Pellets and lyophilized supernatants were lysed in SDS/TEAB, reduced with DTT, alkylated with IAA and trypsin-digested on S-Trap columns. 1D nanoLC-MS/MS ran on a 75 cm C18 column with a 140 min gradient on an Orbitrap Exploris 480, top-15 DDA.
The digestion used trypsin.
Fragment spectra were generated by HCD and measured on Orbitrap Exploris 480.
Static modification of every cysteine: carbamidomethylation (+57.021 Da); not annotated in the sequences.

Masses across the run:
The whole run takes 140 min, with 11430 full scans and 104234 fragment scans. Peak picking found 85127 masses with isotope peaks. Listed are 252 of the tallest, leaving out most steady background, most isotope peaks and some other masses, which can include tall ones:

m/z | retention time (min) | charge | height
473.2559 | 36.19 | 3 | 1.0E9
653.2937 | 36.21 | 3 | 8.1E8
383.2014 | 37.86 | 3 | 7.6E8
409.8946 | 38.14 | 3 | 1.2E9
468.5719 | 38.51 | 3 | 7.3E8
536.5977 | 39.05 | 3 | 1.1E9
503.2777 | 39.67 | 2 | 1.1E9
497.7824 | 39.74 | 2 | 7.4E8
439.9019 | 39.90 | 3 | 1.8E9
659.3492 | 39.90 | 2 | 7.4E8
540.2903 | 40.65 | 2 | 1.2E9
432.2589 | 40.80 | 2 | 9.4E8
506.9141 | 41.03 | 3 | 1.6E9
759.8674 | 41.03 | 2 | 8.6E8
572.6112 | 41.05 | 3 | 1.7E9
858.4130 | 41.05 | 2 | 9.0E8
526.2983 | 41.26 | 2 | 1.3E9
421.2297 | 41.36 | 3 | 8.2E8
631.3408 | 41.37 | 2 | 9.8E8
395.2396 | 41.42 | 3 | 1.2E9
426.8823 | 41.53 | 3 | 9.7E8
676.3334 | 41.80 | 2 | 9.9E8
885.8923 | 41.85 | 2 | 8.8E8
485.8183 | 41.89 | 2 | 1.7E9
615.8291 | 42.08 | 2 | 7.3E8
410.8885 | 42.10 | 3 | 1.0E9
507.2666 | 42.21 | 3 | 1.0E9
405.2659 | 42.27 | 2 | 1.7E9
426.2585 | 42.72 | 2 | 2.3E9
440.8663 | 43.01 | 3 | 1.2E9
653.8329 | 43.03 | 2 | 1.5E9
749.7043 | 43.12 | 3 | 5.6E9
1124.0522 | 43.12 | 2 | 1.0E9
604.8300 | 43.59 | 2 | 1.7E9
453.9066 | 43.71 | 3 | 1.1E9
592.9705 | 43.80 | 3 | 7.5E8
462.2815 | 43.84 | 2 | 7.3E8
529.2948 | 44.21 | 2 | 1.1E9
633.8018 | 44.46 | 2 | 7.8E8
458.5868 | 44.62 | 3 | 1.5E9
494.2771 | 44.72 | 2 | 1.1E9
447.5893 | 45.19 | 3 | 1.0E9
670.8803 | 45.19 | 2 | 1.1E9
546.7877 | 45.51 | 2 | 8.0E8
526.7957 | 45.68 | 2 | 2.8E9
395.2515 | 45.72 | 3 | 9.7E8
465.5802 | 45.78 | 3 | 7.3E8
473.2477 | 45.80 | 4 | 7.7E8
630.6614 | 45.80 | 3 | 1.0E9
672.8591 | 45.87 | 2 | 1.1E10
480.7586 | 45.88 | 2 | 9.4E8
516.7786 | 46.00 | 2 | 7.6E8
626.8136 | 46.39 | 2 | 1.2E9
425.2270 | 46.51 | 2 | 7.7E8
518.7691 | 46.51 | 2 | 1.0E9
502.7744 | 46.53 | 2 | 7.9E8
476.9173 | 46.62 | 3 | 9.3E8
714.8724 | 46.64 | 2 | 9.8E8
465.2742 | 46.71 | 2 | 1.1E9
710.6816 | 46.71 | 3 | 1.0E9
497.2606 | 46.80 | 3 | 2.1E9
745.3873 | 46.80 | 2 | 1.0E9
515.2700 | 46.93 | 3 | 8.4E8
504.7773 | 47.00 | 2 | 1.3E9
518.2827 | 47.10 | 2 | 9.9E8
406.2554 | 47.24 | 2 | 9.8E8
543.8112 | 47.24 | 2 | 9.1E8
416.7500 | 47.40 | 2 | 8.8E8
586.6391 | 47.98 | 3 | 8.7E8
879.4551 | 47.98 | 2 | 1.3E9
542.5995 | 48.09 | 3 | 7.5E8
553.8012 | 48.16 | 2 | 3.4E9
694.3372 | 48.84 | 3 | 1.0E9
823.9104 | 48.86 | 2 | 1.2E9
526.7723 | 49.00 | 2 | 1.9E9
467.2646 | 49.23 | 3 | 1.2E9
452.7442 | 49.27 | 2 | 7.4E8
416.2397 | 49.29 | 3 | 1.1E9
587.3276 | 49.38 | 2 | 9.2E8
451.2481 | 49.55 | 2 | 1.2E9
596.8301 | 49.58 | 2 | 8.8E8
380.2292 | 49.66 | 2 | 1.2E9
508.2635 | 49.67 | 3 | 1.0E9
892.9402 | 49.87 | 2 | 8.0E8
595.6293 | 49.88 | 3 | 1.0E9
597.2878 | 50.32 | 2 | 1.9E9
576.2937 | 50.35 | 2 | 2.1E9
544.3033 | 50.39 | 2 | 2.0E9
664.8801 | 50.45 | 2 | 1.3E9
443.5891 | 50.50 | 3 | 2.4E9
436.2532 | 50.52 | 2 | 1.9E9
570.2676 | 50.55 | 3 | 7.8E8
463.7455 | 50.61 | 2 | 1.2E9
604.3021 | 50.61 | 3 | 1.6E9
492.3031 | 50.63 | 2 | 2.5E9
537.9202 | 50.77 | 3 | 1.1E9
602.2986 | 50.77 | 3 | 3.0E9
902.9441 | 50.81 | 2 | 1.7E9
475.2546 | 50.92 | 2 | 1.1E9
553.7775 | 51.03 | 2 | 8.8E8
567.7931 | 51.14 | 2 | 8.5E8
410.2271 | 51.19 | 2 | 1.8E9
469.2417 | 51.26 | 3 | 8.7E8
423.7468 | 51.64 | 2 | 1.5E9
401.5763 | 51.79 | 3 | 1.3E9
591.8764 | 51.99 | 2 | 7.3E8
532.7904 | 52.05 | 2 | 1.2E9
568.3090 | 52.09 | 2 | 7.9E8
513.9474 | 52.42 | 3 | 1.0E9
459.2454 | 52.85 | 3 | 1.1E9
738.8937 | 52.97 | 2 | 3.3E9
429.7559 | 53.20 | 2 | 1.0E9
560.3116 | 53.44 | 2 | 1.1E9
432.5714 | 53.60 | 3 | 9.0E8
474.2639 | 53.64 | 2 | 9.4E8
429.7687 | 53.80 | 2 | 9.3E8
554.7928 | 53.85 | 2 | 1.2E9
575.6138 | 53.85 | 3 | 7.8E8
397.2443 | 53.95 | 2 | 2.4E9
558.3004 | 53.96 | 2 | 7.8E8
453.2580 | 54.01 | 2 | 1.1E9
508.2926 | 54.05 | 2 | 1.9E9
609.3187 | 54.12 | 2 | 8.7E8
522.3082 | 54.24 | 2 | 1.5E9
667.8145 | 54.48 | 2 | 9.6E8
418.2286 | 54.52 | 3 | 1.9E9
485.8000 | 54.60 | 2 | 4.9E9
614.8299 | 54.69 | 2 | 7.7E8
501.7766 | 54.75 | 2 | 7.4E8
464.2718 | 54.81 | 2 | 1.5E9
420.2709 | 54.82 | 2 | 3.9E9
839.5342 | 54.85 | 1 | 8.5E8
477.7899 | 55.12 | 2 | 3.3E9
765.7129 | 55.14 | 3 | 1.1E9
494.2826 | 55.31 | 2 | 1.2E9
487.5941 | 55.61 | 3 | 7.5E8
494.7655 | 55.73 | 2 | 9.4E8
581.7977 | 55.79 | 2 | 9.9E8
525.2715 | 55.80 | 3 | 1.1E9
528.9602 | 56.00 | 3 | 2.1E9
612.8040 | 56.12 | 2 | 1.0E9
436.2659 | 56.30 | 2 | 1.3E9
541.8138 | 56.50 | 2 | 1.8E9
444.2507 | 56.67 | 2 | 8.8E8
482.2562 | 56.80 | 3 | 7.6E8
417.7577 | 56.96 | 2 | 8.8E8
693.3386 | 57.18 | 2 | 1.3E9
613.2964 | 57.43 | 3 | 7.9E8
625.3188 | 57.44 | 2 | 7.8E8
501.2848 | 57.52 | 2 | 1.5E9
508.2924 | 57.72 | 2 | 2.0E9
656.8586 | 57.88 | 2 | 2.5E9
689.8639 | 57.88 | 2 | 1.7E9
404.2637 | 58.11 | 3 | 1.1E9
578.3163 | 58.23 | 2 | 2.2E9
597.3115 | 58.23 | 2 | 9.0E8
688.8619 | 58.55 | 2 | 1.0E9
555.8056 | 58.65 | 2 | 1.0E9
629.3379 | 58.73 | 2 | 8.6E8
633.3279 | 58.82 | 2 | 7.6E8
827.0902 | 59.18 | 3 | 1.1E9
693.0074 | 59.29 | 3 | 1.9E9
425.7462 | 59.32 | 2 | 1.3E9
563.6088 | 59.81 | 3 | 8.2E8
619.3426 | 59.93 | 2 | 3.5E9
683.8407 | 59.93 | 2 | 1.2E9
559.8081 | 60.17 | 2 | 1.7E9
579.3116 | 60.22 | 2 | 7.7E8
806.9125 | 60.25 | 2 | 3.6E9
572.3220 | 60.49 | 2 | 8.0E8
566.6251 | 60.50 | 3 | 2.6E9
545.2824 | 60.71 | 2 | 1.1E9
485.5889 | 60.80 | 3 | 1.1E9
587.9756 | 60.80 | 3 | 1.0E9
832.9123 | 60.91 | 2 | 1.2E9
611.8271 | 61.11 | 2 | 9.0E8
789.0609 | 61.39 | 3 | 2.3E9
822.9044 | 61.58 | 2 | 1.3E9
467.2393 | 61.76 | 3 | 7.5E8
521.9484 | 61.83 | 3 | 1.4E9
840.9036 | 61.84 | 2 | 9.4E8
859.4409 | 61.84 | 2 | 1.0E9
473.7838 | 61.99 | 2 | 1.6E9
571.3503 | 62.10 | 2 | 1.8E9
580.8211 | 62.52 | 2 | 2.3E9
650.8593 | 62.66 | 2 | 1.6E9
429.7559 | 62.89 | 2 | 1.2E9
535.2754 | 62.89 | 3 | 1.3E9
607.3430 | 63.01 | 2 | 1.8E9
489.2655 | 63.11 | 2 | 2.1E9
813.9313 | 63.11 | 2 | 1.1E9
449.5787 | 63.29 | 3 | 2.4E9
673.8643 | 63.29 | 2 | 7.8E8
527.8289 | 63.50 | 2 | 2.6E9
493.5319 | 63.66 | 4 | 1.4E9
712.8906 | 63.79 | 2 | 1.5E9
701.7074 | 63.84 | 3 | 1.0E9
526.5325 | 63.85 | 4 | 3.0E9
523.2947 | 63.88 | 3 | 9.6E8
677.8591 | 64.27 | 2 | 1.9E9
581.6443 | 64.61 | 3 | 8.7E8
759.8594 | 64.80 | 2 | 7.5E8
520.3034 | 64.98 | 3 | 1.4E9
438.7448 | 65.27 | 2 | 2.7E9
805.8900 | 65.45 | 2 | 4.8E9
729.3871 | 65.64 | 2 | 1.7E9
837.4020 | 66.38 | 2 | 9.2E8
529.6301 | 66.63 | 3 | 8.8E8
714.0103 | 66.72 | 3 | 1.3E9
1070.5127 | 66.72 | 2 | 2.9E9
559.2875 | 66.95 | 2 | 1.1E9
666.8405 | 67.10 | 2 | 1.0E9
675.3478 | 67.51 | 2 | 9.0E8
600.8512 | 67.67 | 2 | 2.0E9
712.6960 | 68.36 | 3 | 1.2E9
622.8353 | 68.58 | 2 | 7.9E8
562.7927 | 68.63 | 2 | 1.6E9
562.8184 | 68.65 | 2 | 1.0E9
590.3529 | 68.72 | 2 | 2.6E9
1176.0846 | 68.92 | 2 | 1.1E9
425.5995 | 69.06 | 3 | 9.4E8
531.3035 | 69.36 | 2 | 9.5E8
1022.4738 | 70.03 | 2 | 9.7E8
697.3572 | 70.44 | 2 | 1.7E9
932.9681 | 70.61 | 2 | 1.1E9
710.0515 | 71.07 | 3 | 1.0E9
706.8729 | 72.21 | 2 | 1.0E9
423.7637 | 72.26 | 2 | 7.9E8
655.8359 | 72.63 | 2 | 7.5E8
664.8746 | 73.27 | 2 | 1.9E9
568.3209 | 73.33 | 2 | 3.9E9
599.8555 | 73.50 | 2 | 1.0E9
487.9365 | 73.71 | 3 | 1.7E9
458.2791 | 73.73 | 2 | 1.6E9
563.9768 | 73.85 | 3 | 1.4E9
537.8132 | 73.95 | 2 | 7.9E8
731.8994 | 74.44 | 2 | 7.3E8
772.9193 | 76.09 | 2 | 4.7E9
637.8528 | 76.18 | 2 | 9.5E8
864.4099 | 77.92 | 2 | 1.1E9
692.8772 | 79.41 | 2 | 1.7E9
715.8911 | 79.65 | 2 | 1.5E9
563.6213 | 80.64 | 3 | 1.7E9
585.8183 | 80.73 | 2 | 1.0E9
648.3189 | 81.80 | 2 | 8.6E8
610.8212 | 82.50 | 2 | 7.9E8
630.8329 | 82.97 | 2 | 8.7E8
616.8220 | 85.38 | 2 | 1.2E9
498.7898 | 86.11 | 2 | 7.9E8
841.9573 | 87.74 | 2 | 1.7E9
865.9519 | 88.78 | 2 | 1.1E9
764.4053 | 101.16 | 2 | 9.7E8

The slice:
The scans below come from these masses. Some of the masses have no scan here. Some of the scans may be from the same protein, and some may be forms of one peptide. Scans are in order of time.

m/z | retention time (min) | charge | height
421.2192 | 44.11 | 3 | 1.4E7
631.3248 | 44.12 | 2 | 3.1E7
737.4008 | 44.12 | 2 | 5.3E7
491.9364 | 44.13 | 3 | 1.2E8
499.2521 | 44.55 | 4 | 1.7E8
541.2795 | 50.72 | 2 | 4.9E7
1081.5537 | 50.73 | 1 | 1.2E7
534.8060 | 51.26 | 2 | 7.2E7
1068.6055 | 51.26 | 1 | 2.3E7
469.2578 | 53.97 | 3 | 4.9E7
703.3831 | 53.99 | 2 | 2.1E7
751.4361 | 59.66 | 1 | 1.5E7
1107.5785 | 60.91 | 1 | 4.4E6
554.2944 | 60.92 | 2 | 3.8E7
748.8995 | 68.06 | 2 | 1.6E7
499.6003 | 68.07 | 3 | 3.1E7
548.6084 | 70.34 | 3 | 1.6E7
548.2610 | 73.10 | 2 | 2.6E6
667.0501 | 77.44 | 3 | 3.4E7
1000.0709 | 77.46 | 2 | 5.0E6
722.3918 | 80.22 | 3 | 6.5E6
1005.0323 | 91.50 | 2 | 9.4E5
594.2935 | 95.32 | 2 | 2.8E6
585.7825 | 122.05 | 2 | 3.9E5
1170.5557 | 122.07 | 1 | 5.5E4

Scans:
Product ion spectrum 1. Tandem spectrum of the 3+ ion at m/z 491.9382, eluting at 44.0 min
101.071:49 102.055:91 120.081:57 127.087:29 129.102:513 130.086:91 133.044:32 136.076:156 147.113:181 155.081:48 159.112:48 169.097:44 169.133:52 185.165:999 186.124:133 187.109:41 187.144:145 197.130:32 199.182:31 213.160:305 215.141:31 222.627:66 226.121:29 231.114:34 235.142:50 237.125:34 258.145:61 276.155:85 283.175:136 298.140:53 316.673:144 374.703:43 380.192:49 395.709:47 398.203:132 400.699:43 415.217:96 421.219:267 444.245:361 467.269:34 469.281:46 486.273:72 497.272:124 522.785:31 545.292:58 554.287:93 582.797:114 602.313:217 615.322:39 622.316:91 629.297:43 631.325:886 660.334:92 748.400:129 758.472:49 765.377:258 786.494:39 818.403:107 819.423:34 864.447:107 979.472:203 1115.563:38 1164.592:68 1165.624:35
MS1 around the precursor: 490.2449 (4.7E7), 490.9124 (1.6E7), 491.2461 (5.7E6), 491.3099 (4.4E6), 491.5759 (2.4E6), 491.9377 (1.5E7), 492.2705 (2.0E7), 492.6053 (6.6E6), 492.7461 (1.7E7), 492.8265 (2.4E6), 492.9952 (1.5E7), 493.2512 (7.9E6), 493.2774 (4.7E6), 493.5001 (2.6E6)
Best hit: LVPGKDVYGTPAEK
Confidence: 99%
Protein: mannose-1-phosphate guanylyltransferase (DWX27_17820, A0A3E4L215, Bacteroides intestinalis)
Annotation: 102.055 [immonium E] | 127.087 [internal-PG-CO] | 129.102 [y1-H2O] | 130.086 [y1-NH3] | 136.076 [immonium Y] | 147.113 [y1] | 155.081 [internal-PG] | 169.097 [internal-PA] | 169.133 [internal-VP-CO] | 185.165 [a2] | 186.124 [internal-GK] | 197.130 [internal-VP] | 213.160 [b2] | 222.627 [y4²⁺] | 258.145 [y2-H2O] | 276.155 [y2] | 283.175 [internal-PGK] | 298.140 [internal-PAE] | 398.203 [internal-PGKD] | 421.219 [y12³⁺] | 444.245 [y4] | 497.272 [internal-PGKDV] | 545.292 [y5] | 554.287 [y10²⁺] | 582.797 [y11²⁺] | 602.313 [y6] | 622.316 [y12-H2O²⁺] | 631.325 [y12²⁺] | 660.334 [internal-PGKDVY] | 765.377 [y7] | 864.447 [y8] | 979.472 [y9] | 1164.592 [y11]

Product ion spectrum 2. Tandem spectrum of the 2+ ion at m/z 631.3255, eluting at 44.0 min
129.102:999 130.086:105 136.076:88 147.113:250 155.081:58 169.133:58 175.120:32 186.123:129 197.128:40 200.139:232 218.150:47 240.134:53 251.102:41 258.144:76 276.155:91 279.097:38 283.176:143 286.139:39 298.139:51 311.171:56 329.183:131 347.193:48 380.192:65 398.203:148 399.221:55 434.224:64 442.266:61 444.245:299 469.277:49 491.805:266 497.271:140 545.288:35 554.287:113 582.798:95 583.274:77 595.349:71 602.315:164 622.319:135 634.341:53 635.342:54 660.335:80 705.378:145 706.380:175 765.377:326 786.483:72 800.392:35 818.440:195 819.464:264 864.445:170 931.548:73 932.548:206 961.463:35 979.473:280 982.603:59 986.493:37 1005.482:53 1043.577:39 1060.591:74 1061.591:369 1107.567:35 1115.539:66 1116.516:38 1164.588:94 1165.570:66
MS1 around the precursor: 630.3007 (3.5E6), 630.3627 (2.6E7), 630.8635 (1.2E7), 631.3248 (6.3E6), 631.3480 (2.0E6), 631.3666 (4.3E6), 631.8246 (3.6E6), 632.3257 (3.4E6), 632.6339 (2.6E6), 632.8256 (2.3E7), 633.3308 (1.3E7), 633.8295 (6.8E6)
Compared with scan 1, the neutral mass is about 212.16 Da lighter. The two peak together, so the shorter may have broken off the longer in the ion source. The peaks in common include scan 1's y5, y6, y7, y8, y9, y10²⁺, y11 and y11²⁺.
Best hit: PGKDVYGTPAEK
Confidence: 99%
Protein: mannose-1-phosphate guanylyltransferase (DWX27_17820, A0A3E4L215, Bacteroides intestinalis)
Annotation: 129.102 [y1-H2O] | 130.086 [y1-NH3] | 136.076 [immonium Y] | 147.113 [y1] | 155.081 [b2] | 186.123 [internal-GK] | 258.144 [y2-H2O] | 276.155 [y2] | 283.176 [b3] | 298.139 [internal-PAE] | 329.183 [y3-H2O] | 347.193 [y3] | 380.192 [b4-H2O] | 398.203 [b4] | 444.245 [y4] | 469.277 [a5] | 497.271 [b5] | 545.288 [y5] | 554.287 [y10²⁺] | 582.798 [y11²⁺] | 602.315 [y6] | 622.319 [precursor-H2O²⁺] | 660.335 [b6] | 765.377 [y7] | 800.392 [b8-H2O] | 864.445 [y8] | 961.463 [y9-H2O] | 979.473 [y9] | 986.493 [b10] | 1107.567 [y10] | 1115.539 [b11] | 1164.588 [y11]

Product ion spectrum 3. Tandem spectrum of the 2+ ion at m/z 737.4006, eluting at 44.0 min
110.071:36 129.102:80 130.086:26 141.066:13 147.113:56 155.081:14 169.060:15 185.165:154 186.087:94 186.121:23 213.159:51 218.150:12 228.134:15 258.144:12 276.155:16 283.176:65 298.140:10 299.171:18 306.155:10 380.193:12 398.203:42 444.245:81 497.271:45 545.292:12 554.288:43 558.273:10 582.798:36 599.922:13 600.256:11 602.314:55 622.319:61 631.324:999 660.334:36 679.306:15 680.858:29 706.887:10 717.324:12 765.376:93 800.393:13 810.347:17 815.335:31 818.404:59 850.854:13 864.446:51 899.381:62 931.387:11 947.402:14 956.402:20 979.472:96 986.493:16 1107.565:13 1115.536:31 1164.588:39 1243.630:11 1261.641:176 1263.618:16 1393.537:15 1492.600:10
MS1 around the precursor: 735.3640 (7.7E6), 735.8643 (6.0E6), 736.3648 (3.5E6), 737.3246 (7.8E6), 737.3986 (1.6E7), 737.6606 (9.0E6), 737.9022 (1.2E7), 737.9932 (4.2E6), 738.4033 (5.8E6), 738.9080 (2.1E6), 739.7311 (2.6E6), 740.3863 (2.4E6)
The same neutral mass as scan 1, at another charge and at about the same time. Shared peaks include scan 1's y6, y7, y8, y9, y10²⁺, y11, y11²⁺ and y12²⁺.
Best hit: LVPGKDVYGTPAEK
Confidence: 99%
Protein: mannose-1-phosphate guanylyltransferase (DWX27_17820, A0A3E4L215, Bacteroides intestinalis)
Annotation: 129.102 [y1-H2O] | 130.086 [y1-NH3] | 147.113 [y1] | 155.081 [internal-PG] | 185.165 [a2] | 213.159 [b2] | 258.144 [y2-H2O] | 276.155 [y2] | 283.176 [internal-PGK] | 298.140 [internal-PAE] | 398.203 [internal-PGKD] | 444.245 [y4] | 497.271 [internal-PGKDV] | 545.292 [y5] | 554.288 [y10²⁺] | 582.798 [y11²⁺] | 602.314 [y6] | 622.319 [y12-H2O²⁺] | 631.324 [y12²⁺] | 660.334 [internal-PGKDVY] | 680.858 [y13²⁺] | 765.376 [y7] | 864.446 [y8] | 979.472 [y9] | 1107.565 [y10] | 1164.588 [y11] | 1243.630 [y12-H2O] | 1261.641 [y12]
Probably mixed in: ANINPAHVDSEDHMESNMAK (3+), giving 186.087 [b2] | 218.150 [y2] | 299.171 [b3] | 679.306 [y6] | 810.347 [y7] | 947.402 [y8] | 1393.537 [y12] | 1492.600 [y13]

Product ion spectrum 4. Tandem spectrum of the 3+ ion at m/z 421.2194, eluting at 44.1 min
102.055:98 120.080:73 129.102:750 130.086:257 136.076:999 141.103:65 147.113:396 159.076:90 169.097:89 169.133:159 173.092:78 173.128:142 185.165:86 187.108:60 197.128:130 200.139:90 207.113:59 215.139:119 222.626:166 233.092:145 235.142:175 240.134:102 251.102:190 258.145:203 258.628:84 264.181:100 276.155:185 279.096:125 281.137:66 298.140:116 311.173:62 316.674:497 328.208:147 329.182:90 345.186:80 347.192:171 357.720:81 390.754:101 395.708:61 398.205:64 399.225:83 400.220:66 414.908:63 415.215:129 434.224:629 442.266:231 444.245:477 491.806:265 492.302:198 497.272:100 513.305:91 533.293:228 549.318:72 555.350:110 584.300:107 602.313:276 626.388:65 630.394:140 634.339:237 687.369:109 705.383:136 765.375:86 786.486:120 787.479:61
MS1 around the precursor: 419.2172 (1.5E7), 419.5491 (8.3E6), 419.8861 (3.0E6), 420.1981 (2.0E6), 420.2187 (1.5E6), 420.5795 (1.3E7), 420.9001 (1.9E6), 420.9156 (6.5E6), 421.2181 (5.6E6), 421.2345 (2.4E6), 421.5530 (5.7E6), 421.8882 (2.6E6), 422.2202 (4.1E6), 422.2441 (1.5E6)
Same neutral mass as scan 2, at another charge and at about the same time. The peaks in common include scan 2's b4, b5, y1, y2, y3, y4, y6 and y7.
Best hit: PGKDVYGTPAEK
Confidence: 99%
Protein: mannose-1-phosphate guanylyltransferase (DWX27_17820, A0A3E4L215, Bacteroides intestinalis)
Annotation: 102.055 [immonium E] | 129.102 [y1-H2O] | 130.086 [y1-NH3] | 136.076 [immonium Y] | 147.113 [y1] | 222.626 [y4²⁺] | 240.134 [b5-H2O²⁺] | 258.145 [y2-H2O] | 276.155 [y2] | 298.140 [internal-PAE] | 329.182 [y3-H2O] | 347.192 [y3] | 398.205 [b4] | 400.220 [internal-GKDV] | 415.215 [precursor-H2O³⁺] | 444.245 [y4] | 497.272 [b5] | 584.300 [y6-H2O] | 602.313 [y6] | 765.375 [y7]

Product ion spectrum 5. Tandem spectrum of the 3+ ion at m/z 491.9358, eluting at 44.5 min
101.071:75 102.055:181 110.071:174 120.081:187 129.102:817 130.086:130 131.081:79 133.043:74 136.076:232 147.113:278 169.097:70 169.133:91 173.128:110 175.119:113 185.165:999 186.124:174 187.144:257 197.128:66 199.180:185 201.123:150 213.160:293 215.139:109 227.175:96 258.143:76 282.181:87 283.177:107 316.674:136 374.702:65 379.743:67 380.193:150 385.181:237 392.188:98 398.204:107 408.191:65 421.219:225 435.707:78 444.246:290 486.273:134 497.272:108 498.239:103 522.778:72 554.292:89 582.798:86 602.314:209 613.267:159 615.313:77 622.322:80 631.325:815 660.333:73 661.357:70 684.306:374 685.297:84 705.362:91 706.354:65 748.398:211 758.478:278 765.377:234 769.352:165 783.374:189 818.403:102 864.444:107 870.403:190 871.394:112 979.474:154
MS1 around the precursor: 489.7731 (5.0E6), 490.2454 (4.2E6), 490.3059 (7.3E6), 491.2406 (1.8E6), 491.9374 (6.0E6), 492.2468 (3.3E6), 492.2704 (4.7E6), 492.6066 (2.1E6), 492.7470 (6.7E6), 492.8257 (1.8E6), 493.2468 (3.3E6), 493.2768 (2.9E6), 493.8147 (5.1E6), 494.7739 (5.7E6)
Same neutral mass as scan 3, at another charge and at about the same time. Recurring here: scan 3's y4, y6, y7, y8, y9, y10²⁺, y11²⁺ and y12²⁺.
Best hit: LVPGKDVYGTPAEK
Confidence: 99%
Protein: mannose-1-phosphate guanylyltransferase (DWX27_17820, A0A3E4L215, Bacteroides intestinalis)
Annotation: 102.055 [immonium E] | 129.102 [y1-H2O] | 130.086 [y1-NH3] | 136.076 [immonium Y] | 147.113 [y1] | 185.165 [a2] | 213.160 [b2] | 258.143 [y2-H2O] | 283.177 [internal-PGK] | 398.204 [internal-PGKD] | 421.219 [y12³⁺] | 444.246 [y4] | 497.272 [internal-PGKDV] | 554.292 [y10²⁺] | 582.798 [y11²⁺] | 602.314 [y6] | 622.322 [y12-H2O²⁺] | 631.325 [y12²⁺] | 660.333 [internal-PGKDVY] | 765.377 [y7] | 864.444 [y8] | 979.474 [y9]

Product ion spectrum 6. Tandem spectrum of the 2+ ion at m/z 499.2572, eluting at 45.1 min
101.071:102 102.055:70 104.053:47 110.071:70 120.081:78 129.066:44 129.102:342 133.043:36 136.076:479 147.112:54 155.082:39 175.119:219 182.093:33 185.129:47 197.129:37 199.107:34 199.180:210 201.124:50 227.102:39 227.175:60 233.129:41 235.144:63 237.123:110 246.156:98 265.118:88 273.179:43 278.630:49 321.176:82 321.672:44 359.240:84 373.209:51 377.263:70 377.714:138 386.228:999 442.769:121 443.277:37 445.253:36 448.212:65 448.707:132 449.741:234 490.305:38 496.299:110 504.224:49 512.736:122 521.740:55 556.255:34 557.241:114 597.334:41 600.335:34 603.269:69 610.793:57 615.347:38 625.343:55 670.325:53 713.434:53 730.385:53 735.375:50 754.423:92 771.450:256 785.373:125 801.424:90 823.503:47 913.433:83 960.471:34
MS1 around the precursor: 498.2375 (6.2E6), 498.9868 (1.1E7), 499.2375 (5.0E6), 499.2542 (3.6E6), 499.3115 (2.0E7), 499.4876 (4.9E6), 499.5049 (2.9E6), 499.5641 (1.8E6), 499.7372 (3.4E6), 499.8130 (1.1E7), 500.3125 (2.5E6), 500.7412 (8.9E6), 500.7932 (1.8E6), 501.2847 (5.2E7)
Best hit: KDEEHAIR
Confidence: 80%
Protein: a variant or close relative of mannose-1-phosphate guanylyltransferase (DWX27_17820, A0A3E4L215, Bacteroides intestinalis), if the peptide is right
Annotation: 102.055 [immonium E] | 110.071 [immonium H] | 175.119 [y1] | 227.102 [b2-NH3] | 359.240 [y3] | 496.299 [y4] | 625.343 [y5]

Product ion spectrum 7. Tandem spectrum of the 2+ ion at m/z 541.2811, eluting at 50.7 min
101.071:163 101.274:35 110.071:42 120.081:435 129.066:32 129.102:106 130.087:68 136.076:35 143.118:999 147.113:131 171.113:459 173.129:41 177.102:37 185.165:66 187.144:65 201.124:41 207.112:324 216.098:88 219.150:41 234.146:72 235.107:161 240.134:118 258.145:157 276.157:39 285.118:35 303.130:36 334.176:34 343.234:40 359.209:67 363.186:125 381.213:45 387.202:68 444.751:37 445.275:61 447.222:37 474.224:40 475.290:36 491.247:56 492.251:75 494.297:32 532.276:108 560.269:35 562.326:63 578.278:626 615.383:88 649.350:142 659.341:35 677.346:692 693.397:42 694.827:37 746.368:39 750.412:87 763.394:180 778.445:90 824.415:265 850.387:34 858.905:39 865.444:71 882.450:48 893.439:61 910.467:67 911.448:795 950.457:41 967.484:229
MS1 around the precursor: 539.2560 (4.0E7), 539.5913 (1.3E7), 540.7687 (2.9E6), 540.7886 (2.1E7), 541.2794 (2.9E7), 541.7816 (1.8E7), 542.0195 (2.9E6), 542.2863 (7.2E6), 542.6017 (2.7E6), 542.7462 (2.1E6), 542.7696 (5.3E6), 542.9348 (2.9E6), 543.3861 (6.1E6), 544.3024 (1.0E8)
Best hit: GLSFVSQSEK
Confidence: 99%
Protein: mannose-1-phosphate guanylyltransferase (DWX27_17820, A0A3E4L215, Bacteroides intestinalis)
Annotation: 101.071 [immonium Q] | 120.081 [immonium F] | 129.102 [y1-H2O] | 130.087 [y1-NH3] | 143.118 [a2] | 147.113 [y1] | 171.113 [b2] | 173.129 [internal-LS-CO] | 201.124 [internal-LS] | 207.112 [internal-SF-CO] | 216.098 [internal-SQ] | 235.107 [internal-SF] | 240.134 [b3-H2O] | 258.145 [b3] | 276.157 [y2] | 285.118 [internal-SQS-H2O] | 303.130 [internal-SQS] | 334.176 [internal-SFV] | 363.186 [y3] | 387.202 [b4-H2O] | 447.222 [y8-H2O²⁺] | 474.224 [y4-NH3] | 491.247 [y4] | 532.276 [precursor-H2O²⁺] | 560.269 [y5-H2O] | 578.278 [y5] | 659.341 [y6-H2O] | 677.346 [y6] | 824.415 [y7] | 893.439 [y8-H2O] | 911.448 [y8]
Probably mixed in: IGFNSSAGISK (2+), giving 234.146 [y2] | 475.290 [y5] | 649.350 [y7] | 763.394 [y8] | 910.467 [y9] | 967.484 [y10]

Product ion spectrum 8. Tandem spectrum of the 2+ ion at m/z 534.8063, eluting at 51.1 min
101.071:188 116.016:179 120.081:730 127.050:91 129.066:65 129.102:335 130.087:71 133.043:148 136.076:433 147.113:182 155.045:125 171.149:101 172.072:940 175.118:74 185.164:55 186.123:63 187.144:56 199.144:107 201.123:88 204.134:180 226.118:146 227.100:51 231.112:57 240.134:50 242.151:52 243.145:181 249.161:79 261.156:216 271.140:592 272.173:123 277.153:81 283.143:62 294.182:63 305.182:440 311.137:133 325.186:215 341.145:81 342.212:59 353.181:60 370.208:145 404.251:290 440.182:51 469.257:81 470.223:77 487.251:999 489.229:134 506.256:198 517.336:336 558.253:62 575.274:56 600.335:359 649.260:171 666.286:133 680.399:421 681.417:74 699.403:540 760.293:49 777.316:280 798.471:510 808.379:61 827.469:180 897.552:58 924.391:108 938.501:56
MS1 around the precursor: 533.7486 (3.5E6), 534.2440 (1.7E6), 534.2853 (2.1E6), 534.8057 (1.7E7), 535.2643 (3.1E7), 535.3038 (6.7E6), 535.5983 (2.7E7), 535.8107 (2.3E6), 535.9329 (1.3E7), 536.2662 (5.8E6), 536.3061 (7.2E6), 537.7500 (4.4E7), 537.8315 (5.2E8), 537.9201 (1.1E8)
Best hit: GNVVVLPENK
Confidence: 99%
Protein: mannose-1-phosphate guanylyltransferase (DWX27_17820, A0A3E4L215, Bacteroides intestinalis)
Annotation: 129.102 [y1-H2O] | 130.087 [y1-NH3] | 147.113 [y1] | 155.045 [b2-NH3] | 171.149 [internal-VV-CO] | 172.072 [b2] | 199.144 [internal-VV] | 243.145 [a3] | 261.156 [y2] | 271.140 [b3] | 341.145 [internal-PEN] | 342.212 [a4] | 353.181 [b4-NH3] | 370.208 [b4] | 470.223 [y4-NH3] | 487.251 [y4] | 600.335 [y5] | 699.403 [y6] | 798.471 [y7]
Probably mixed in: KESSGCQFYIVTGK (3+), giving 204.134 [y2] | 305.182 [y3] | 404.251 [y4] | 489.229 [b5] | 517.336 [y5] | 649.260 [b6] | 680.399 [y6] | 777.316 [b7] | 827.469 [y7] | 924.391 [b8]

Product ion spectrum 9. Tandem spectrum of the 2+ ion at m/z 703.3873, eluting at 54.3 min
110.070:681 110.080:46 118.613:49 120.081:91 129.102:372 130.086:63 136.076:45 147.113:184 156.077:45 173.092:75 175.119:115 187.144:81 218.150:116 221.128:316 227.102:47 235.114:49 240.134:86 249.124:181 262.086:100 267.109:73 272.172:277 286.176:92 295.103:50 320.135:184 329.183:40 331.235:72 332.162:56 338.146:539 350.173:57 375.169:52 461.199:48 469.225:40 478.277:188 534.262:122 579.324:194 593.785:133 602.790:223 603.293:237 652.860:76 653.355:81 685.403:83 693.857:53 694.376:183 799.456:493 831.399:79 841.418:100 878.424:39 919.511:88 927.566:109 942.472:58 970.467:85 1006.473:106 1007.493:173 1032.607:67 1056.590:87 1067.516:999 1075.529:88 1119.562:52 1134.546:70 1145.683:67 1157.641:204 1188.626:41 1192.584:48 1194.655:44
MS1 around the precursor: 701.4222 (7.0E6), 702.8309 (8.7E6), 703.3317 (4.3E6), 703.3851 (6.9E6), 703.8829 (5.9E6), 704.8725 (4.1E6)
Best hit: TFTEKPELELAK
Confidence: 90%
Protein: mannose-1-phosphate guanylyltransferase (DWX27_17820, A0A3E4L215, Bacteroides intestinalis)
Annotation: 120.081 [immonium F] | 129.102 [y1-H2O] | 130.086 [y1-NH3] | 147.113 [y1] | 218.150 [y2] | 221.128 [a2] | 249.124 [b2] | 331.235 [y3] | 332.162 [b3-H2O] | 350.173 [b3] | 461.199 [b4-H2O] | 579.324 [y10²⁺] | 652.860 [y11²⁺] | 653.355 [internal-PELELA] | 694.376 [precursor-H2O²⁺] | 799.456 [y7] | 1056.590 [y9] | 1075.529 [b9] | 1157.641 [y10]
Probably mixed in: AEHPETFDGFVR (2+), giving 175.119 [y1] | 338.146 [b3] | 478.277 [y4] | 841.418 [y7] | 970.467 [y8] | 1067.516 [y9]

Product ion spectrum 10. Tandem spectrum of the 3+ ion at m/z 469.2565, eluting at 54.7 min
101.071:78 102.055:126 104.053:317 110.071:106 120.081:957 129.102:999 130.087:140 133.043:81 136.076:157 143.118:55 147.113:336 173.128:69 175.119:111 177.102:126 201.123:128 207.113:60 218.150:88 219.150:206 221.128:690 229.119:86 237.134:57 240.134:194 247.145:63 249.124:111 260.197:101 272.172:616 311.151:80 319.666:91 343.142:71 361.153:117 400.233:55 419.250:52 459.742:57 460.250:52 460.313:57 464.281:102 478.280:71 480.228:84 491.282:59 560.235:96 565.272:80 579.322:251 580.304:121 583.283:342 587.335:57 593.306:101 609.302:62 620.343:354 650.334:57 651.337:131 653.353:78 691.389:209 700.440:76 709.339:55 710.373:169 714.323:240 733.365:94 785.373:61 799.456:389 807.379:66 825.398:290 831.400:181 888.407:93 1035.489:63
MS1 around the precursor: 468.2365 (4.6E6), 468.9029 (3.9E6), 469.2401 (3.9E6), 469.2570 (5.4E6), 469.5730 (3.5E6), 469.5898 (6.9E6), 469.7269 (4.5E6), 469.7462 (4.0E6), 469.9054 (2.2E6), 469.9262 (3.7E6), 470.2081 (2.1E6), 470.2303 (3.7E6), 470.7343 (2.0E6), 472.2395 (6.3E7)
The same neutral mass as scan 9, at another charge and at about the same time. Shared peaks include scan 9's b2, y1, y2, y7 and y10²⁺.
Best hit: TFTEKPELELAK
Confidence: 90%
Protein: mannose-1-phosphate guanylyltransferase (DWX27_17820, A0A3E4L215, Bacteroides intestinalis)
Annotation: 102.055 [immonium E] | 120.081 [immonium F] | 129.102 [y1-H2O] | 130.087 [y1-NH3] | 147.113 [y1] | 201.123 [y2-NH3] | 218.150 [y2] | 221.128 [a2] | 249.124 [b2] | 400.233 [y7²⁺] | 464.281 [y8²⁺] | 579.322 [y10²⁺] | 653.353 [internal-PELELA] | 799.456 [y7]

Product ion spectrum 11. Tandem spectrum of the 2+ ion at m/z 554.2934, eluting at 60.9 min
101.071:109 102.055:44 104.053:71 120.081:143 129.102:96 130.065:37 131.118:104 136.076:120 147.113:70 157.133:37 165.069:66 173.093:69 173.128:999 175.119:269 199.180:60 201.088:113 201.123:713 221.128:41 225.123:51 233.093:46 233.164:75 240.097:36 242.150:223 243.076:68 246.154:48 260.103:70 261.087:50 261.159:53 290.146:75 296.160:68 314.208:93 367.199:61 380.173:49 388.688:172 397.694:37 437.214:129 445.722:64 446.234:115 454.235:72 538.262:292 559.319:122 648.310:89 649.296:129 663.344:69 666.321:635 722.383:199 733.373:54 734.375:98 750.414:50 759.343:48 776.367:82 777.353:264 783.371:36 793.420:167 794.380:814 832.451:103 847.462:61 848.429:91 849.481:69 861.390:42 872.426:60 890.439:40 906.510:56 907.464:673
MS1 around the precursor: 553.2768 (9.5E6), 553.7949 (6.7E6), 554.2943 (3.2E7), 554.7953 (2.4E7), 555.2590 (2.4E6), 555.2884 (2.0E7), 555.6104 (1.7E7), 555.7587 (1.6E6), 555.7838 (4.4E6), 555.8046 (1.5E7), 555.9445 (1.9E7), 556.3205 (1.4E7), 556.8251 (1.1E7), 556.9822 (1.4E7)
Best hit: SLLQQTFDR
Confidence: 95%
Protein: mannose-1-phosphate guanylyltransferase (DWX27_17820, A0A3E4L215, Bacteroides intestinalis)
Annotation: 101.071 [immonium Q] | 120.081 [immonium F] | 173.128 [a2] | 175.119 [y1] | 201.123 [b2] | 242.150 [internal-LQ] | 290.146 [y2] | 314.208 [b3] | 388.688 [y6-H2O²⁺] | 397.694 [y6²⁺] | 437.214 [y3] | 445.722 [y7-NH3²⁺] | 454.235 [y7²⁺] | 538.262 [y4] | 648.310 [y5-H2O] | 649.296 [y5-NH3] | 666.321 [y5] | 776.367 [y6-H2O] | 777.353 [y6-NH3] | 794.380 [y6] | 890.439 [y7-NH3] | 907.464 [y7]
Probably mixed in: EALAYIAEAR (2+), giving 201.088 [b2] | 246.154 [y2] | 446.234 [y4] | 559.319 [y5] | 722.383 [y6] | 793.420 [y7] | 906.510 [y8]

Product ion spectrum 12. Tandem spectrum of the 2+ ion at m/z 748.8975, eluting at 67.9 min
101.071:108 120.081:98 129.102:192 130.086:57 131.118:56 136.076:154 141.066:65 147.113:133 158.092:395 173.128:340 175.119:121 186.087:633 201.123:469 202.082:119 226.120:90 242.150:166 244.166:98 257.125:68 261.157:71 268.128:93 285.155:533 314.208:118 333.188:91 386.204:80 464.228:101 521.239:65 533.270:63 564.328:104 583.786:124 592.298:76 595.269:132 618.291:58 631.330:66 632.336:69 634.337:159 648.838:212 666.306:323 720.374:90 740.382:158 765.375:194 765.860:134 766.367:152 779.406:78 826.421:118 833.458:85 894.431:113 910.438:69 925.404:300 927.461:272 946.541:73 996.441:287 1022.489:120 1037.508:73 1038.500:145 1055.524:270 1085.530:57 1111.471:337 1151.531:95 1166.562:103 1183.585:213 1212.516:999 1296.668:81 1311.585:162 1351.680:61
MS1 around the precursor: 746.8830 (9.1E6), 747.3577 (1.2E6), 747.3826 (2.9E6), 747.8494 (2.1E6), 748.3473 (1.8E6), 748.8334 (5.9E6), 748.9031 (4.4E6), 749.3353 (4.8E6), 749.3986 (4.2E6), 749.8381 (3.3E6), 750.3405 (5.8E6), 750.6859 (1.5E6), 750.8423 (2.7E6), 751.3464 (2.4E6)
Compared with scan 11, this peptide measures about 389.21 Da heavier. The peaks in common include scan 11's b2 and b3. Shifted by that mass: scan 11's y1 to 564.328 (y4 here), y3 to 826.421 (y6 here), y4 to 927.461 (y7 here), y5 to 1055.524 (y8 here), y6 to 1183.585 (y9 here).
Best hit: SLLQQTFDRFNK
Confidence: 99%
Protein: mannose-1-phosphate guanylyltransferase (DWX27_17820, A0A3E4L215, Bacteroides intestinalis)
Annotation: 101.071 [immonium Q] | 120.081 [immonium F] | 129.102 [y1-H2O] | 130.086 [y1-NH3] | 147.113 [y1] | 173.128 [a2] | 201.123 [b2] | 261.157 [y2] | 314.208 [b3] | 564.328 [y4] | 583.786 [y9-NH3²⁺] | 592.298 [y9²⁺] | 648.838 [y10²⁺] | 740.382 [precursor-NH3²⁺] | 826.421 [y6] | 910.438 [y7-NH3] | 927.461 [y7] | 1037.508 [y8-H2O] | 1038.500 [y8-NH3] | 1055.524 [y8] | 1166.562 [y9-NH3] | 1183.585 [y9] | 1296.668 [y10]

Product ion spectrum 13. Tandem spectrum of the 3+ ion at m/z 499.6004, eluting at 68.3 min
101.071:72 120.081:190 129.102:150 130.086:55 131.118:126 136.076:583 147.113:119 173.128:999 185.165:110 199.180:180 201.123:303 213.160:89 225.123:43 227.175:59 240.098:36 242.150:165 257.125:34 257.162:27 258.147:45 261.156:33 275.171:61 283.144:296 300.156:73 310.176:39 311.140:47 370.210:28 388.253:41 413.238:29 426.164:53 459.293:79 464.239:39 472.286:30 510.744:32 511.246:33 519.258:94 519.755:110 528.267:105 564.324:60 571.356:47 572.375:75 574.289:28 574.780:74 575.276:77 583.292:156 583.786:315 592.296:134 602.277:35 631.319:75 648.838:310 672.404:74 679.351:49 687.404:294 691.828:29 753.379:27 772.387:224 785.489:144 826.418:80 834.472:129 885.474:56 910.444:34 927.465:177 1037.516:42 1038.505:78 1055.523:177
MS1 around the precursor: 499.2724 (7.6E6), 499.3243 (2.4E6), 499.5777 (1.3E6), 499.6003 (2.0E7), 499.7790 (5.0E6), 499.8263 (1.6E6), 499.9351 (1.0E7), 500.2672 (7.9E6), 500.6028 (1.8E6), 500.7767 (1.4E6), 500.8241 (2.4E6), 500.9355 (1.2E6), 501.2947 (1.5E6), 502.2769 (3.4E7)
Same neutral mass as scan 12, at another charge and at about the same time. Recurring here: scan 12's y1, y2, y4, y6, y7, y8, y9²⁺ and y10²⁺.
Best hit: SLLQQTFDRFNK
Confidence: 99%
Protein: mannose-1-phosphate guanylyltransferase (DWX27_17820, A0A3E4L215, Bacteroides intestinalis)
Annotation: 101.071 [immonium Q] | 120.081 [immonium F] | 129.102 [y1-H2O] | 130.086 [y1-NH3] | 147.113 [y1] | 173.128 [a2] | 199.180 [internal-LL-CO] | 201.123 [b2] | 227.175 [internal-LL] | 242.150 [internal-LQ] | 257.125 [internal-QQ] | 261.156 [y2] | 370.210 [internal-LQQ] | 464.239 [y7²⁺] | 519.258 [y8-H2O²⁺] | 519.755 [y8-NH3²⁺] | 528.267 [y8²⁺] | 564.324 [y4] | 583.292 [y9-H2O²⁺] | 583.786 [y9-NH3²⁺] | 592.296 [y9²⁺] | 648.838 [y10²⁺] | 679.351 [y5] | 826.418 [y6] | 910.444 [y7-NH3] | 927.465 [y7] | 1037.516 [y8-H2O] | 1038.505 [y8-NH3] | 1055.523 [y8]
Probably mixed in: YFDIAIQK (2+), giving 275.171 [y2] | 311.140 [b2] | 388.253 [y3] | 426.164 [b3] | 459.293 [y4] | 572.375 [y5] | 687.404 [y6] | 834.472 [y7]

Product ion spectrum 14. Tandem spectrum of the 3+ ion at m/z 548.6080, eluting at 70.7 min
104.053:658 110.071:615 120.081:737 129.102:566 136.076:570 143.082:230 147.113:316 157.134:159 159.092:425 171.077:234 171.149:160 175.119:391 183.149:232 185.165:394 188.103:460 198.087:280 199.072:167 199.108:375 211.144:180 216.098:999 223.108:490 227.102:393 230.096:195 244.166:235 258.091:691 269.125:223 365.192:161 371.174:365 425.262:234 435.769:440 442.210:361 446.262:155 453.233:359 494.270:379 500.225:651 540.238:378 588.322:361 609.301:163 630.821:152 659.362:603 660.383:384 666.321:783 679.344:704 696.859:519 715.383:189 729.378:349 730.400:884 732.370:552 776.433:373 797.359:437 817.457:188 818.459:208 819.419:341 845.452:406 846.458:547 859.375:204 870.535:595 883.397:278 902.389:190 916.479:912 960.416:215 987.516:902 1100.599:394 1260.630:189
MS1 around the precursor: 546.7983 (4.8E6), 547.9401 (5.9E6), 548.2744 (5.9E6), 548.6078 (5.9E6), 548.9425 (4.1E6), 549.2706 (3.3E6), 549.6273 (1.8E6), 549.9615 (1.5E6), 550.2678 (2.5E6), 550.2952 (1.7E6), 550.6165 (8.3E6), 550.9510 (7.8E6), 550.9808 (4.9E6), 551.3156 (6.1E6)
Best hit: NTAPCIAWAAYHIR
Confidence: 99%
Protein: mannose-1-phosphate guanylyltransferase (DWX27_17820, A0A3E4L215, Bacteroides intestinalis)
Annotation: 110.071 [immonium H] | 136.076 [immonium Y] | 159.092 [immonium W] | 175.119 [y1] | 188.103 [a2] | 198.087 [b2-H2O] | 199.072 [b2-NH3] | 216.098 [b2] | 269.125 [b3-H2O] | 371.174 [internal-PCI] | 425.262 [y3] | 442.210 [internal-APCI] | 453.233 [y11³⁺] | 588.322 [y4] | 630.821 [y10²⁺] | 659.362 [y5] | 679.344 [y11²⁺] | 730.400 [y6] | 916.479 [y7] | 987.516 [y8] | 1100.599 [y9] | 1260.630 [y10]
Probably mixed in: SYDRPLIMGDFTAR (3+), giving 494.270 [y4] | 609.301 [y5] | 666.321 [y6] | 732.370 [b6] | 797.359 [y7] | 845.452 [b7]

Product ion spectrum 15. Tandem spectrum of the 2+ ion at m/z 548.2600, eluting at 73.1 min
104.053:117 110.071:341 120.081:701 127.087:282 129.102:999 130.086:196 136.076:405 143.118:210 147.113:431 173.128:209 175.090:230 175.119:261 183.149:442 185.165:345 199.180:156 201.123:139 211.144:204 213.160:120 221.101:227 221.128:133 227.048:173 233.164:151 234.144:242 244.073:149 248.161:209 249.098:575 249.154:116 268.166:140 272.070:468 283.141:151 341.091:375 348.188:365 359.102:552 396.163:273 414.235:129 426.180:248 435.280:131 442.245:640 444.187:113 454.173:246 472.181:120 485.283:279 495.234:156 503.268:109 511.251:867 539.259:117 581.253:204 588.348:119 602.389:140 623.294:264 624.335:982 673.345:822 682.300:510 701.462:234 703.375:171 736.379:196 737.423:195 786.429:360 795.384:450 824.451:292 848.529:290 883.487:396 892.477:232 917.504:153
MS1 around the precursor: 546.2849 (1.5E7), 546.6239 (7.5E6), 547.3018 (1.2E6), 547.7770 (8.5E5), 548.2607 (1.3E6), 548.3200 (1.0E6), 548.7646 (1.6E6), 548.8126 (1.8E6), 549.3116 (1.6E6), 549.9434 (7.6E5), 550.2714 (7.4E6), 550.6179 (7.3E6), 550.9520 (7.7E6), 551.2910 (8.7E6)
Best hit: CQ[Ammonia-loss]SLLYNSK
Confidence: 90%
Protein: mannose-1-phosphate guanylyltransferase (DWX27_17820, A0A3E4L215, Bacteroides intestinalis)
Annotation: 129.102 [y1-H2O] | 130.086 [y1-NH3] | 136.076 [immonium Y] | 147.113 [y1] | 234.144 [y2] | 244.073 [a2] | 272.070 [b2] | 341.091 [b3-H2O] | 348.188 [y3] | 359.102 [b3] | 454.173 [b4-H2O] | 472.181 [b4] | 511.251 [y4] | 539.259 [precursor-H2O²⁺] | 624.335 [y5] | 737.423 [y6] | 824.451 [y7]

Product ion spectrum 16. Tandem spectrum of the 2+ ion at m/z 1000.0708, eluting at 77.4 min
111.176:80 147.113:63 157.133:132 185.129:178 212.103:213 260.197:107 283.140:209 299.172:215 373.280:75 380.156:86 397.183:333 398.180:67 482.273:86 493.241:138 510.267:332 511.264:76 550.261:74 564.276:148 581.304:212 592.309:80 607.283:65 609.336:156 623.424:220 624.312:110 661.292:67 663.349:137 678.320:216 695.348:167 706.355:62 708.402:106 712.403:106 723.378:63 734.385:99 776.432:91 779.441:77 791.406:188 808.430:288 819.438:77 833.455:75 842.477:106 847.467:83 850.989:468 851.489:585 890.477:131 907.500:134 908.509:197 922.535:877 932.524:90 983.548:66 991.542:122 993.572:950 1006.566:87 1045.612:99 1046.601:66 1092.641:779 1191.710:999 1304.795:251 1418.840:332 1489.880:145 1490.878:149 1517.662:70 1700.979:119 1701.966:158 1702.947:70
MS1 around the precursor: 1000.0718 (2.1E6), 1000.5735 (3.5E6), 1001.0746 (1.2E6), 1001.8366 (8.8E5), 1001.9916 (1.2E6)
Best hit: ALNPNANIVVAPSDHLILK
Confidence: 99%
Protein: mannose-1-phosphate guanylyltransferase (DWX27_17820, A0A3E4L215, Bacteroides intestinalis)
Annotation: 147.113 [y1] | 157.133 [a2] | 185.129 [b2] | 212.103 [internal-NP] | 260.197 [y2] | 283.140 [internal-PNA] | 299.172 [b3] | 373.280 [y3] | 397.183 [internal-NPNA] | 482.273 [a5] | 493.241 [b5-NH3] | 510.267 [b5] | 550.261 [internal-PSDHL] | 564.276 [b6-NH3] | 581.304 [b6] | 609.336 [internal-PNANIV] | 623.424 [y5] | 663.349 [internal-PSDHLI] | 678.320 [b7-NH3] | 695.348 [b7] | 791.406 [b8-NH3] | 808.430 [b8] | 842.477 [y16-NH3²⁺] | 850.989 [y16²⁺] | 851.489 [y16²⁺ isotope] | 890.477 [b9-NH3] | 907.500 [b9] | 922.535 [y8] | 993.572 [y9] | 1006.566 [b10] | 1092.641 [y10] | 1191.710 [y11] | 1304.795 [y12] | 1418.840 [y13] | 1489.880 [y14] | 1490.878 [y14 isotope] | 1700.979 [y16]

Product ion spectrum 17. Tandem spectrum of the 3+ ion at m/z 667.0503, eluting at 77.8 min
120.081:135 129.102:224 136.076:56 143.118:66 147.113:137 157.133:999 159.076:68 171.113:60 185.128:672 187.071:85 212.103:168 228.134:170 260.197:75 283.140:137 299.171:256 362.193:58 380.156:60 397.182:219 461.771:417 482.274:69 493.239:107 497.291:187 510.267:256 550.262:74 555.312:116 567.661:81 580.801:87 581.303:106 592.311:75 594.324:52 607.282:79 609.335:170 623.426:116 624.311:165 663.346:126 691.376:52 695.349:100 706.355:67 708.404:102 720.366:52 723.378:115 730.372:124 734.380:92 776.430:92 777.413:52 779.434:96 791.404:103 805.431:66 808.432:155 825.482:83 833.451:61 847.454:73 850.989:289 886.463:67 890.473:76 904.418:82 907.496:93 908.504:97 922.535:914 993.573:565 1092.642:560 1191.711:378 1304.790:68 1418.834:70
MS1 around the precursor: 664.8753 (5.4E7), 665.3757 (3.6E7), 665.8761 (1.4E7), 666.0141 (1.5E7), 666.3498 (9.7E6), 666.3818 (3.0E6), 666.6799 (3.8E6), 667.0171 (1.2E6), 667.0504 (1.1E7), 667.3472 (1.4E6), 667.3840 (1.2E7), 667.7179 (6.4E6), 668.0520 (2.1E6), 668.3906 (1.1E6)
The same neutral mass as scan 16, in a different charge state and at about the same time. The peaks in common include scan 16's y5, y8, y9, y10, y11, y12, y13 and y16²⁺.
Best hit: ALNPNANIVVAPSDHLILK
Confidence: 99%
Protein: mannose-1-phosphate guanylyltransferase (DWX27_17820, A0A3E4L215, Bacteroides intestinalis)
Annotation: 129.102 [y1-H2O] | 143.118 [internal-VA-CO] | 147.113 [y1] | 157.133 [a2] | 171.113 [internal-VA] | 185.128 [b2] | 212.103 [internal-NP] | 228.134 [internal-LN] | 260.197 [y2] | 283.140 [internal-PNA] | 299.171 [b3] | 397.182 [internal-NPNA] | 461.771 [y8²⁺] | 482.274 [a5] | 493.239 [b5-NH3] | 497.291 [y9²⁺] | 510.267 [b5] | 550.262 [internal-PSDHL] | 567.661 [y16³⁺] | 581.303 [b6] | 609.335 [internal-PNANIV] | 623.426 [y5] | 663.346 [internal-PSDHLI] | 695.349 [b7] | 791.404 [b8-NH3] | 808.432 [b8] | 825.482 [y7] | 850.989 [y16²⁺] | 890.473 [b9-NH3] | 907.496 [b9] | 908.504 [b9 isotope] | 922.535 [y8] | 993.573 [y9] | 1092.642 [y10] | 1191.711 [y11] | 1304.790 [y12] | 1418.834 [y13]

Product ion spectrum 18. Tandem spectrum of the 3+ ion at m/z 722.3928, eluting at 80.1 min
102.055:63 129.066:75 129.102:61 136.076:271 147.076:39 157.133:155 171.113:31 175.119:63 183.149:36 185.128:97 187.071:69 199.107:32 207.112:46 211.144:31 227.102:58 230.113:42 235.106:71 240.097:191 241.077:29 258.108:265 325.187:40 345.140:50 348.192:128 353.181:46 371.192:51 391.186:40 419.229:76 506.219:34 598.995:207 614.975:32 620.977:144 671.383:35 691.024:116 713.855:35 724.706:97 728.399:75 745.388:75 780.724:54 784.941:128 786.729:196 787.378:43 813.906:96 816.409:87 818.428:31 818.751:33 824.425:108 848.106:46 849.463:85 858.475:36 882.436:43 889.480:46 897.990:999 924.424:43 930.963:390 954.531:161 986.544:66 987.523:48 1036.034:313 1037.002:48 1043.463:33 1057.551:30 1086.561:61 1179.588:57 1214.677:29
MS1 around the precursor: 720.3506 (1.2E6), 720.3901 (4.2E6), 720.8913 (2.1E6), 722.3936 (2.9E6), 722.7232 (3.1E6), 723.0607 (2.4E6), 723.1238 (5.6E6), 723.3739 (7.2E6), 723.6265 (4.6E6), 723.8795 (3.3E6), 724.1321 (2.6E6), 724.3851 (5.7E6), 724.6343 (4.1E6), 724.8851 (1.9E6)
Best hit: EQLPELNSEQILLEPTRR
Confidence: 90%
Protein: mannose-1-phosphate guanylyltransferase (DWX27_17820, A0A3E4L215, Bacteroides intestinalis)
Annotation: 102.055 [a1] | 175.119 [y1] | 230.113 [a2] | 240.097 [b2-H2O] | 258.108 [b2] | 345.140 [internal-SEQ] | 353.181 [b3-H2O] | 371.192 [b3] | 598.995 [y15³⁺] | 671.383 [y11²⁺] | 728.399 [y12²⁺] | 784.941 [y13²⁺] | 849.463 [y14²⁺] | 889.480 [y15-NH3²⁺] | 897.990 [y15²⁺] | 954.531 [y16²⁺]
Probably mixed in: ALYALGETPLPHSIINRPVEPDDSER (4+), giving 185.128 [b2] | 348.192 [b3] | 419.229 [b4] | 506.219 [y4] | 1043.463 [y9]

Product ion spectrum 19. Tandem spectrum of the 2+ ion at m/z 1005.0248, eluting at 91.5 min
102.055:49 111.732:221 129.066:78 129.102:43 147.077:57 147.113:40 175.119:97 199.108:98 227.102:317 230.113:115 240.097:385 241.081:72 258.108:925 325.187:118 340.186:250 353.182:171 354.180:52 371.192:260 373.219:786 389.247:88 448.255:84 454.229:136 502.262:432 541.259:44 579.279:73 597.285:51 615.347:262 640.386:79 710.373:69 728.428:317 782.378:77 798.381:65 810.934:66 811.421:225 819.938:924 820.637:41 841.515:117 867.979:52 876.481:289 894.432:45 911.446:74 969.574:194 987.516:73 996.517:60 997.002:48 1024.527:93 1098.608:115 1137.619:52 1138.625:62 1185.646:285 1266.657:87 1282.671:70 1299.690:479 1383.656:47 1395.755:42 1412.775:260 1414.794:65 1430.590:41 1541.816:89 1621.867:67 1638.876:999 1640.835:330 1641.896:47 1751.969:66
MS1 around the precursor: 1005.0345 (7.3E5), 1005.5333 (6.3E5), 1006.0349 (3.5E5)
Relative to scan 18, this peptide measures about 156.12 Da lighter. Shared peaks include scan 18's b2, b3 and y1. Shifted by that mass, divided by the ion's charge: scan 18's y15²⁺ to 819.938 (y14²⁺ here), y16²⁺ to 876.481 (y15²⁺ here).
Best hit: EQLPELNSEQILLEPTR
Confidence: 90%
Protein: mannose-1-phosphate guanylyltransferase (DWX27_17820, A0A3E4L215, Bacteroides intestinalis)
Annotation: 102.055 [a1] | 175.119 [y1] | 199.108 [internal-PT] | 227.102 [internal-PE] | 230.113 [a2] | 240.097 [b2-H2O] | 241.081 [b2-NH3] | 258.108 [b2] | 340.186 [internal-LPE] | 353.182 [b3-H2O] | 371.192 [b3] | 373.219 [y3] | 454.229 [internal-PELN] | 502.262 [y4] | 541.259 [internal-PELNS] | 579.279 [b5-H2O] | 597.285 [b5] | 615.347 [y5] | 710.373 [b6] | 728.428 [y6] | 810.934 [y14-H2O²⁺] | 811.421 [y14-NH3²⁺] | 819.938 [y14²⁺] | 841.515 [y7] | 876.481 [y15²⁺] | 911.446 [b8] | 969.574 [y8] | 996.517 [precursor-NH3²⁺] | 1098.608 [y9] | 1185.646 [y10] | 1282.671 [y11-NH3] | 1299.690 [y11] | 1395.755 [y12-NH3] | 1412.775 [y12] | 1541.816 [y13] | 1638.876 [y14]

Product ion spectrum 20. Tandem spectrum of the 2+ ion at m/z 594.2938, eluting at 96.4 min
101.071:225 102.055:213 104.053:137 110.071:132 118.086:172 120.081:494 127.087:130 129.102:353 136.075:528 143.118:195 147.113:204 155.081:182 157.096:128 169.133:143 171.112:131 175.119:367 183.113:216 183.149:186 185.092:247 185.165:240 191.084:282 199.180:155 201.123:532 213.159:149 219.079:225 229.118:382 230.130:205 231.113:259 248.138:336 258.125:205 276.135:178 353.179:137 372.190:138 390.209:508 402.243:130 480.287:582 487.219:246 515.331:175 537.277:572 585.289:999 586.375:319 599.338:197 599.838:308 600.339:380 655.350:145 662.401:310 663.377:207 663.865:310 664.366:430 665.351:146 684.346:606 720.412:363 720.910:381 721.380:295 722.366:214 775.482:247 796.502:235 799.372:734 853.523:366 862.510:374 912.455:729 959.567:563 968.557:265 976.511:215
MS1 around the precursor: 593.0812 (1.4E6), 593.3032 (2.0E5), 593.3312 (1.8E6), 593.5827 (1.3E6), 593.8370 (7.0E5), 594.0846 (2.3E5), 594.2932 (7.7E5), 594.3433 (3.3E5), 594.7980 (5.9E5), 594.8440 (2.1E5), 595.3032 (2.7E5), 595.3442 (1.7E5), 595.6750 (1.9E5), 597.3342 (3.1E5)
Best hit: QFLDFFGTGR
Confidence: 99%
Protein: mannose-1-phosphate guanylyltransferase (DWX27_17820, A0A3E4L215, Bacteroides intestinalis)
Annotation: 101.071 [a1] | 120.081 [immonium F] | 175.119 [y1] | 248.138 [a2] | 258.125 [b2-H2O] | 276.135 [b2] | 372.190 [b3-NH3] | 390.209 [y4] | 487.219 [b4-NH3] | 537.277 [y5] | 585.289 [precursor-H2O²⁺] | 684.346 [y6] | 799.372 [y7] | 912.455 [y8]

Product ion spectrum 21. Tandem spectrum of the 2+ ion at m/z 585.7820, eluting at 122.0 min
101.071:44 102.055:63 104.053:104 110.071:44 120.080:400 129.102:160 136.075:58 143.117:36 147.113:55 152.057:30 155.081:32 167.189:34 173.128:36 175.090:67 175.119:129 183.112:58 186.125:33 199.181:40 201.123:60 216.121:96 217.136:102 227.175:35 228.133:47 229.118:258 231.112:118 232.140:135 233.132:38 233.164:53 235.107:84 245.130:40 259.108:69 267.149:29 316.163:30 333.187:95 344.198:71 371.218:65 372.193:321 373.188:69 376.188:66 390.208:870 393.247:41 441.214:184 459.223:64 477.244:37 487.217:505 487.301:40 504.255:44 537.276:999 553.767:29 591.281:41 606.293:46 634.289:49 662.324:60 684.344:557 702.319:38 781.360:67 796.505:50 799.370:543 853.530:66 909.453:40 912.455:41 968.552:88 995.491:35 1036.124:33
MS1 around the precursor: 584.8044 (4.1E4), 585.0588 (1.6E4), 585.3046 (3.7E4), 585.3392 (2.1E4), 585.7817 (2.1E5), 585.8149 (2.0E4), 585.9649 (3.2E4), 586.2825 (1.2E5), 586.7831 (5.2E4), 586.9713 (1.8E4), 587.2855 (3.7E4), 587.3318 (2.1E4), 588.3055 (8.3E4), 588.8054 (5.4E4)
Relative to scan 20, the neutral mass is about 17.02 Da lighter. The peaks in common include scan 20's y1, y4, y5, y6, y7 and y8. Moved by the same mass: scan 20's b2 to 259.108.
Best hit: [Gln->pyro-Glu]-QFLDFFGTGR
Confidence: 99%
Protein: mannose-1-phosphate guanylyltransferase (DWX27_17820, A0A3E4L215, Bacteroides intestinalis)
Annotation: 101.071 [immonium Q] | 120.080 [immonium F] | 175.119 [y1] | 201.123 [internal-LD-CO] | 229.118 [internal-LD] | 231.112 [a2] | 232.140 [y2] | 259.108 [b2] | 316.163 [y3-NH3] | 333.187 [y3] | 344.198 [a3] | 372.193 [b3] | 376.188 [internal-FLD] | 390.208 [y4] | 459.223 [a4] | 487.217 [b4] | 537.276 [y5] | 606.293 [a5] | 634.289 [b5] | 684.344 [y6] | 781.360 [b6] | 799.370 [y7] | 912.455 [y8]

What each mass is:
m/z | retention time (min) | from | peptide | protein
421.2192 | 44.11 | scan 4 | PGKDVYGTPAEK | mannose-1-phosphate guanylyltransferase (A0A3E4L215)
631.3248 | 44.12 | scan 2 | PGKDVYGTPAEK | mannose-1-phosphate guanylyltransferase (A0A3E4L215)
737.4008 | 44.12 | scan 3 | LVPGKDVYGTPAEK | mannose-1-phosphate guanylyltransferase (A0A3E4L215)
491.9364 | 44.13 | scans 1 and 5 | LVPGKDVYGTPAEK | mannose-1-phosphate guanylyltransferase (A0A3E4L215)
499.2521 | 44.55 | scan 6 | KDEEHAIR (uncertain) | a variant or close relative of mannose-1-phosphate guanylyltransferase (A0A3E4L215), if the peptide is right
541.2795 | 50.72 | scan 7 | GLSFVSQSEK | mannose-1-phosphate guanylyltransferase (A0A3E4L215)
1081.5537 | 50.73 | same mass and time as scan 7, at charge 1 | GLSFVSQSEK | mannose-1-phosphate guanylyltransferase (A0A3E4L215)
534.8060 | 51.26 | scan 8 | GNVVVLPENK | mannose-1-phosphate guanylyltransferase (A0A3E4L215)
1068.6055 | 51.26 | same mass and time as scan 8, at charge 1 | GNVVVLPENK | mannose-1-phosphate guanylyltransferase (A0A3E4L215)
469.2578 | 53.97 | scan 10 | TFTEKPELELAK | mannose-1-phosphate guanylyltransferase (A0A3E4L215)
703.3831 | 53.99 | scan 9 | TFTEKPELELAK | mannose-1-phosphate guanylyltransferase (A0A3E4L215)
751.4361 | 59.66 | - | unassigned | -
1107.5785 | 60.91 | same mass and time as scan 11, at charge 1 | SLLQQTFDR | mannose-1-phosphate guanylyltransferase (A0A3E4L215)
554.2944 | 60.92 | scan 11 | SLLQQTFDR | mannose-1-phosphate guanylyltransferase (A0A3E4L215)
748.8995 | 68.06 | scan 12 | SLLQQTFDRFNK | mannose-1-phosphate guanylyltransferase (A0A3E4L215)
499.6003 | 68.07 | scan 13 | SLLQQTFDRFNK | mannose-1-phosphate guanylyltransferase (A0A3E4L215)
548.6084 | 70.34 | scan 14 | NTAPCIAWAAYHIR | mannose-1-phosphate guanylyltransferase (A0A3E4L215)
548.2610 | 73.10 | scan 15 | CQ[Ammonia-loss]SLLYNSK | mannose-1-phosphate guanylyltransferase (A0A3E4L215)
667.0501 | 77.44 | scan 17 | ALNPNANIVVAPSDHLILK | mannose-1-phosphate guanylyltransferase (A0A3E4L215)
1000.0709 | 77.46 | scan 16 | ALNPNANIVVAPSDHLILK | mannose-1-phosphate guanylyltransferase (A0A3E4L215)
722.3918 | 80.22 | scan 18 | EQLPELNSEQILLEPTRR | mannose-1-phosphate guanylyltransferase (A0A3E4L215)
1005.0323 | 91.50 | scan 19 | EQLPELNSEQILLEPTR | mannose-1-phosphate guanylyltransferase (A0A3E4L215)
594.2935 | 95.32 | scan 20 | QFLDFFGTGR | mannose-1-phosphate guanylyltransferase (A0A3E4L215)
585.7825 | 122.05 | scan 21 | [Gln->pyro-Glu]-QFLDFFGTGR | mannose-1-phosphate guanylyltransferase (A0A3E4L215)
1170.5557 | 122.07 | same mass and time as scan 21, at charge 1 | [Gln->pyro-Glu]-QFLDFFGTGR | mannose-1-phosphate guanylyltransferase (A0A3E4L215)

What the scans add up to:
- Scans 1, 2, 3, 4, 5, 7, 8, 9, 10, 11, 12, 13, 14, 15, 16, 17, 18, 19, 20 and 21: 13 peptides of mannose-1-phosphate guanylyltransferase (DWX27_17820, A0A3E4L215, Bacteroides intestinalis). These scans cover residues 31-52, 73-123, 134-143, 176-187, 224-237 and 297-315 of its 361 residues. Scan 6 may belong here too.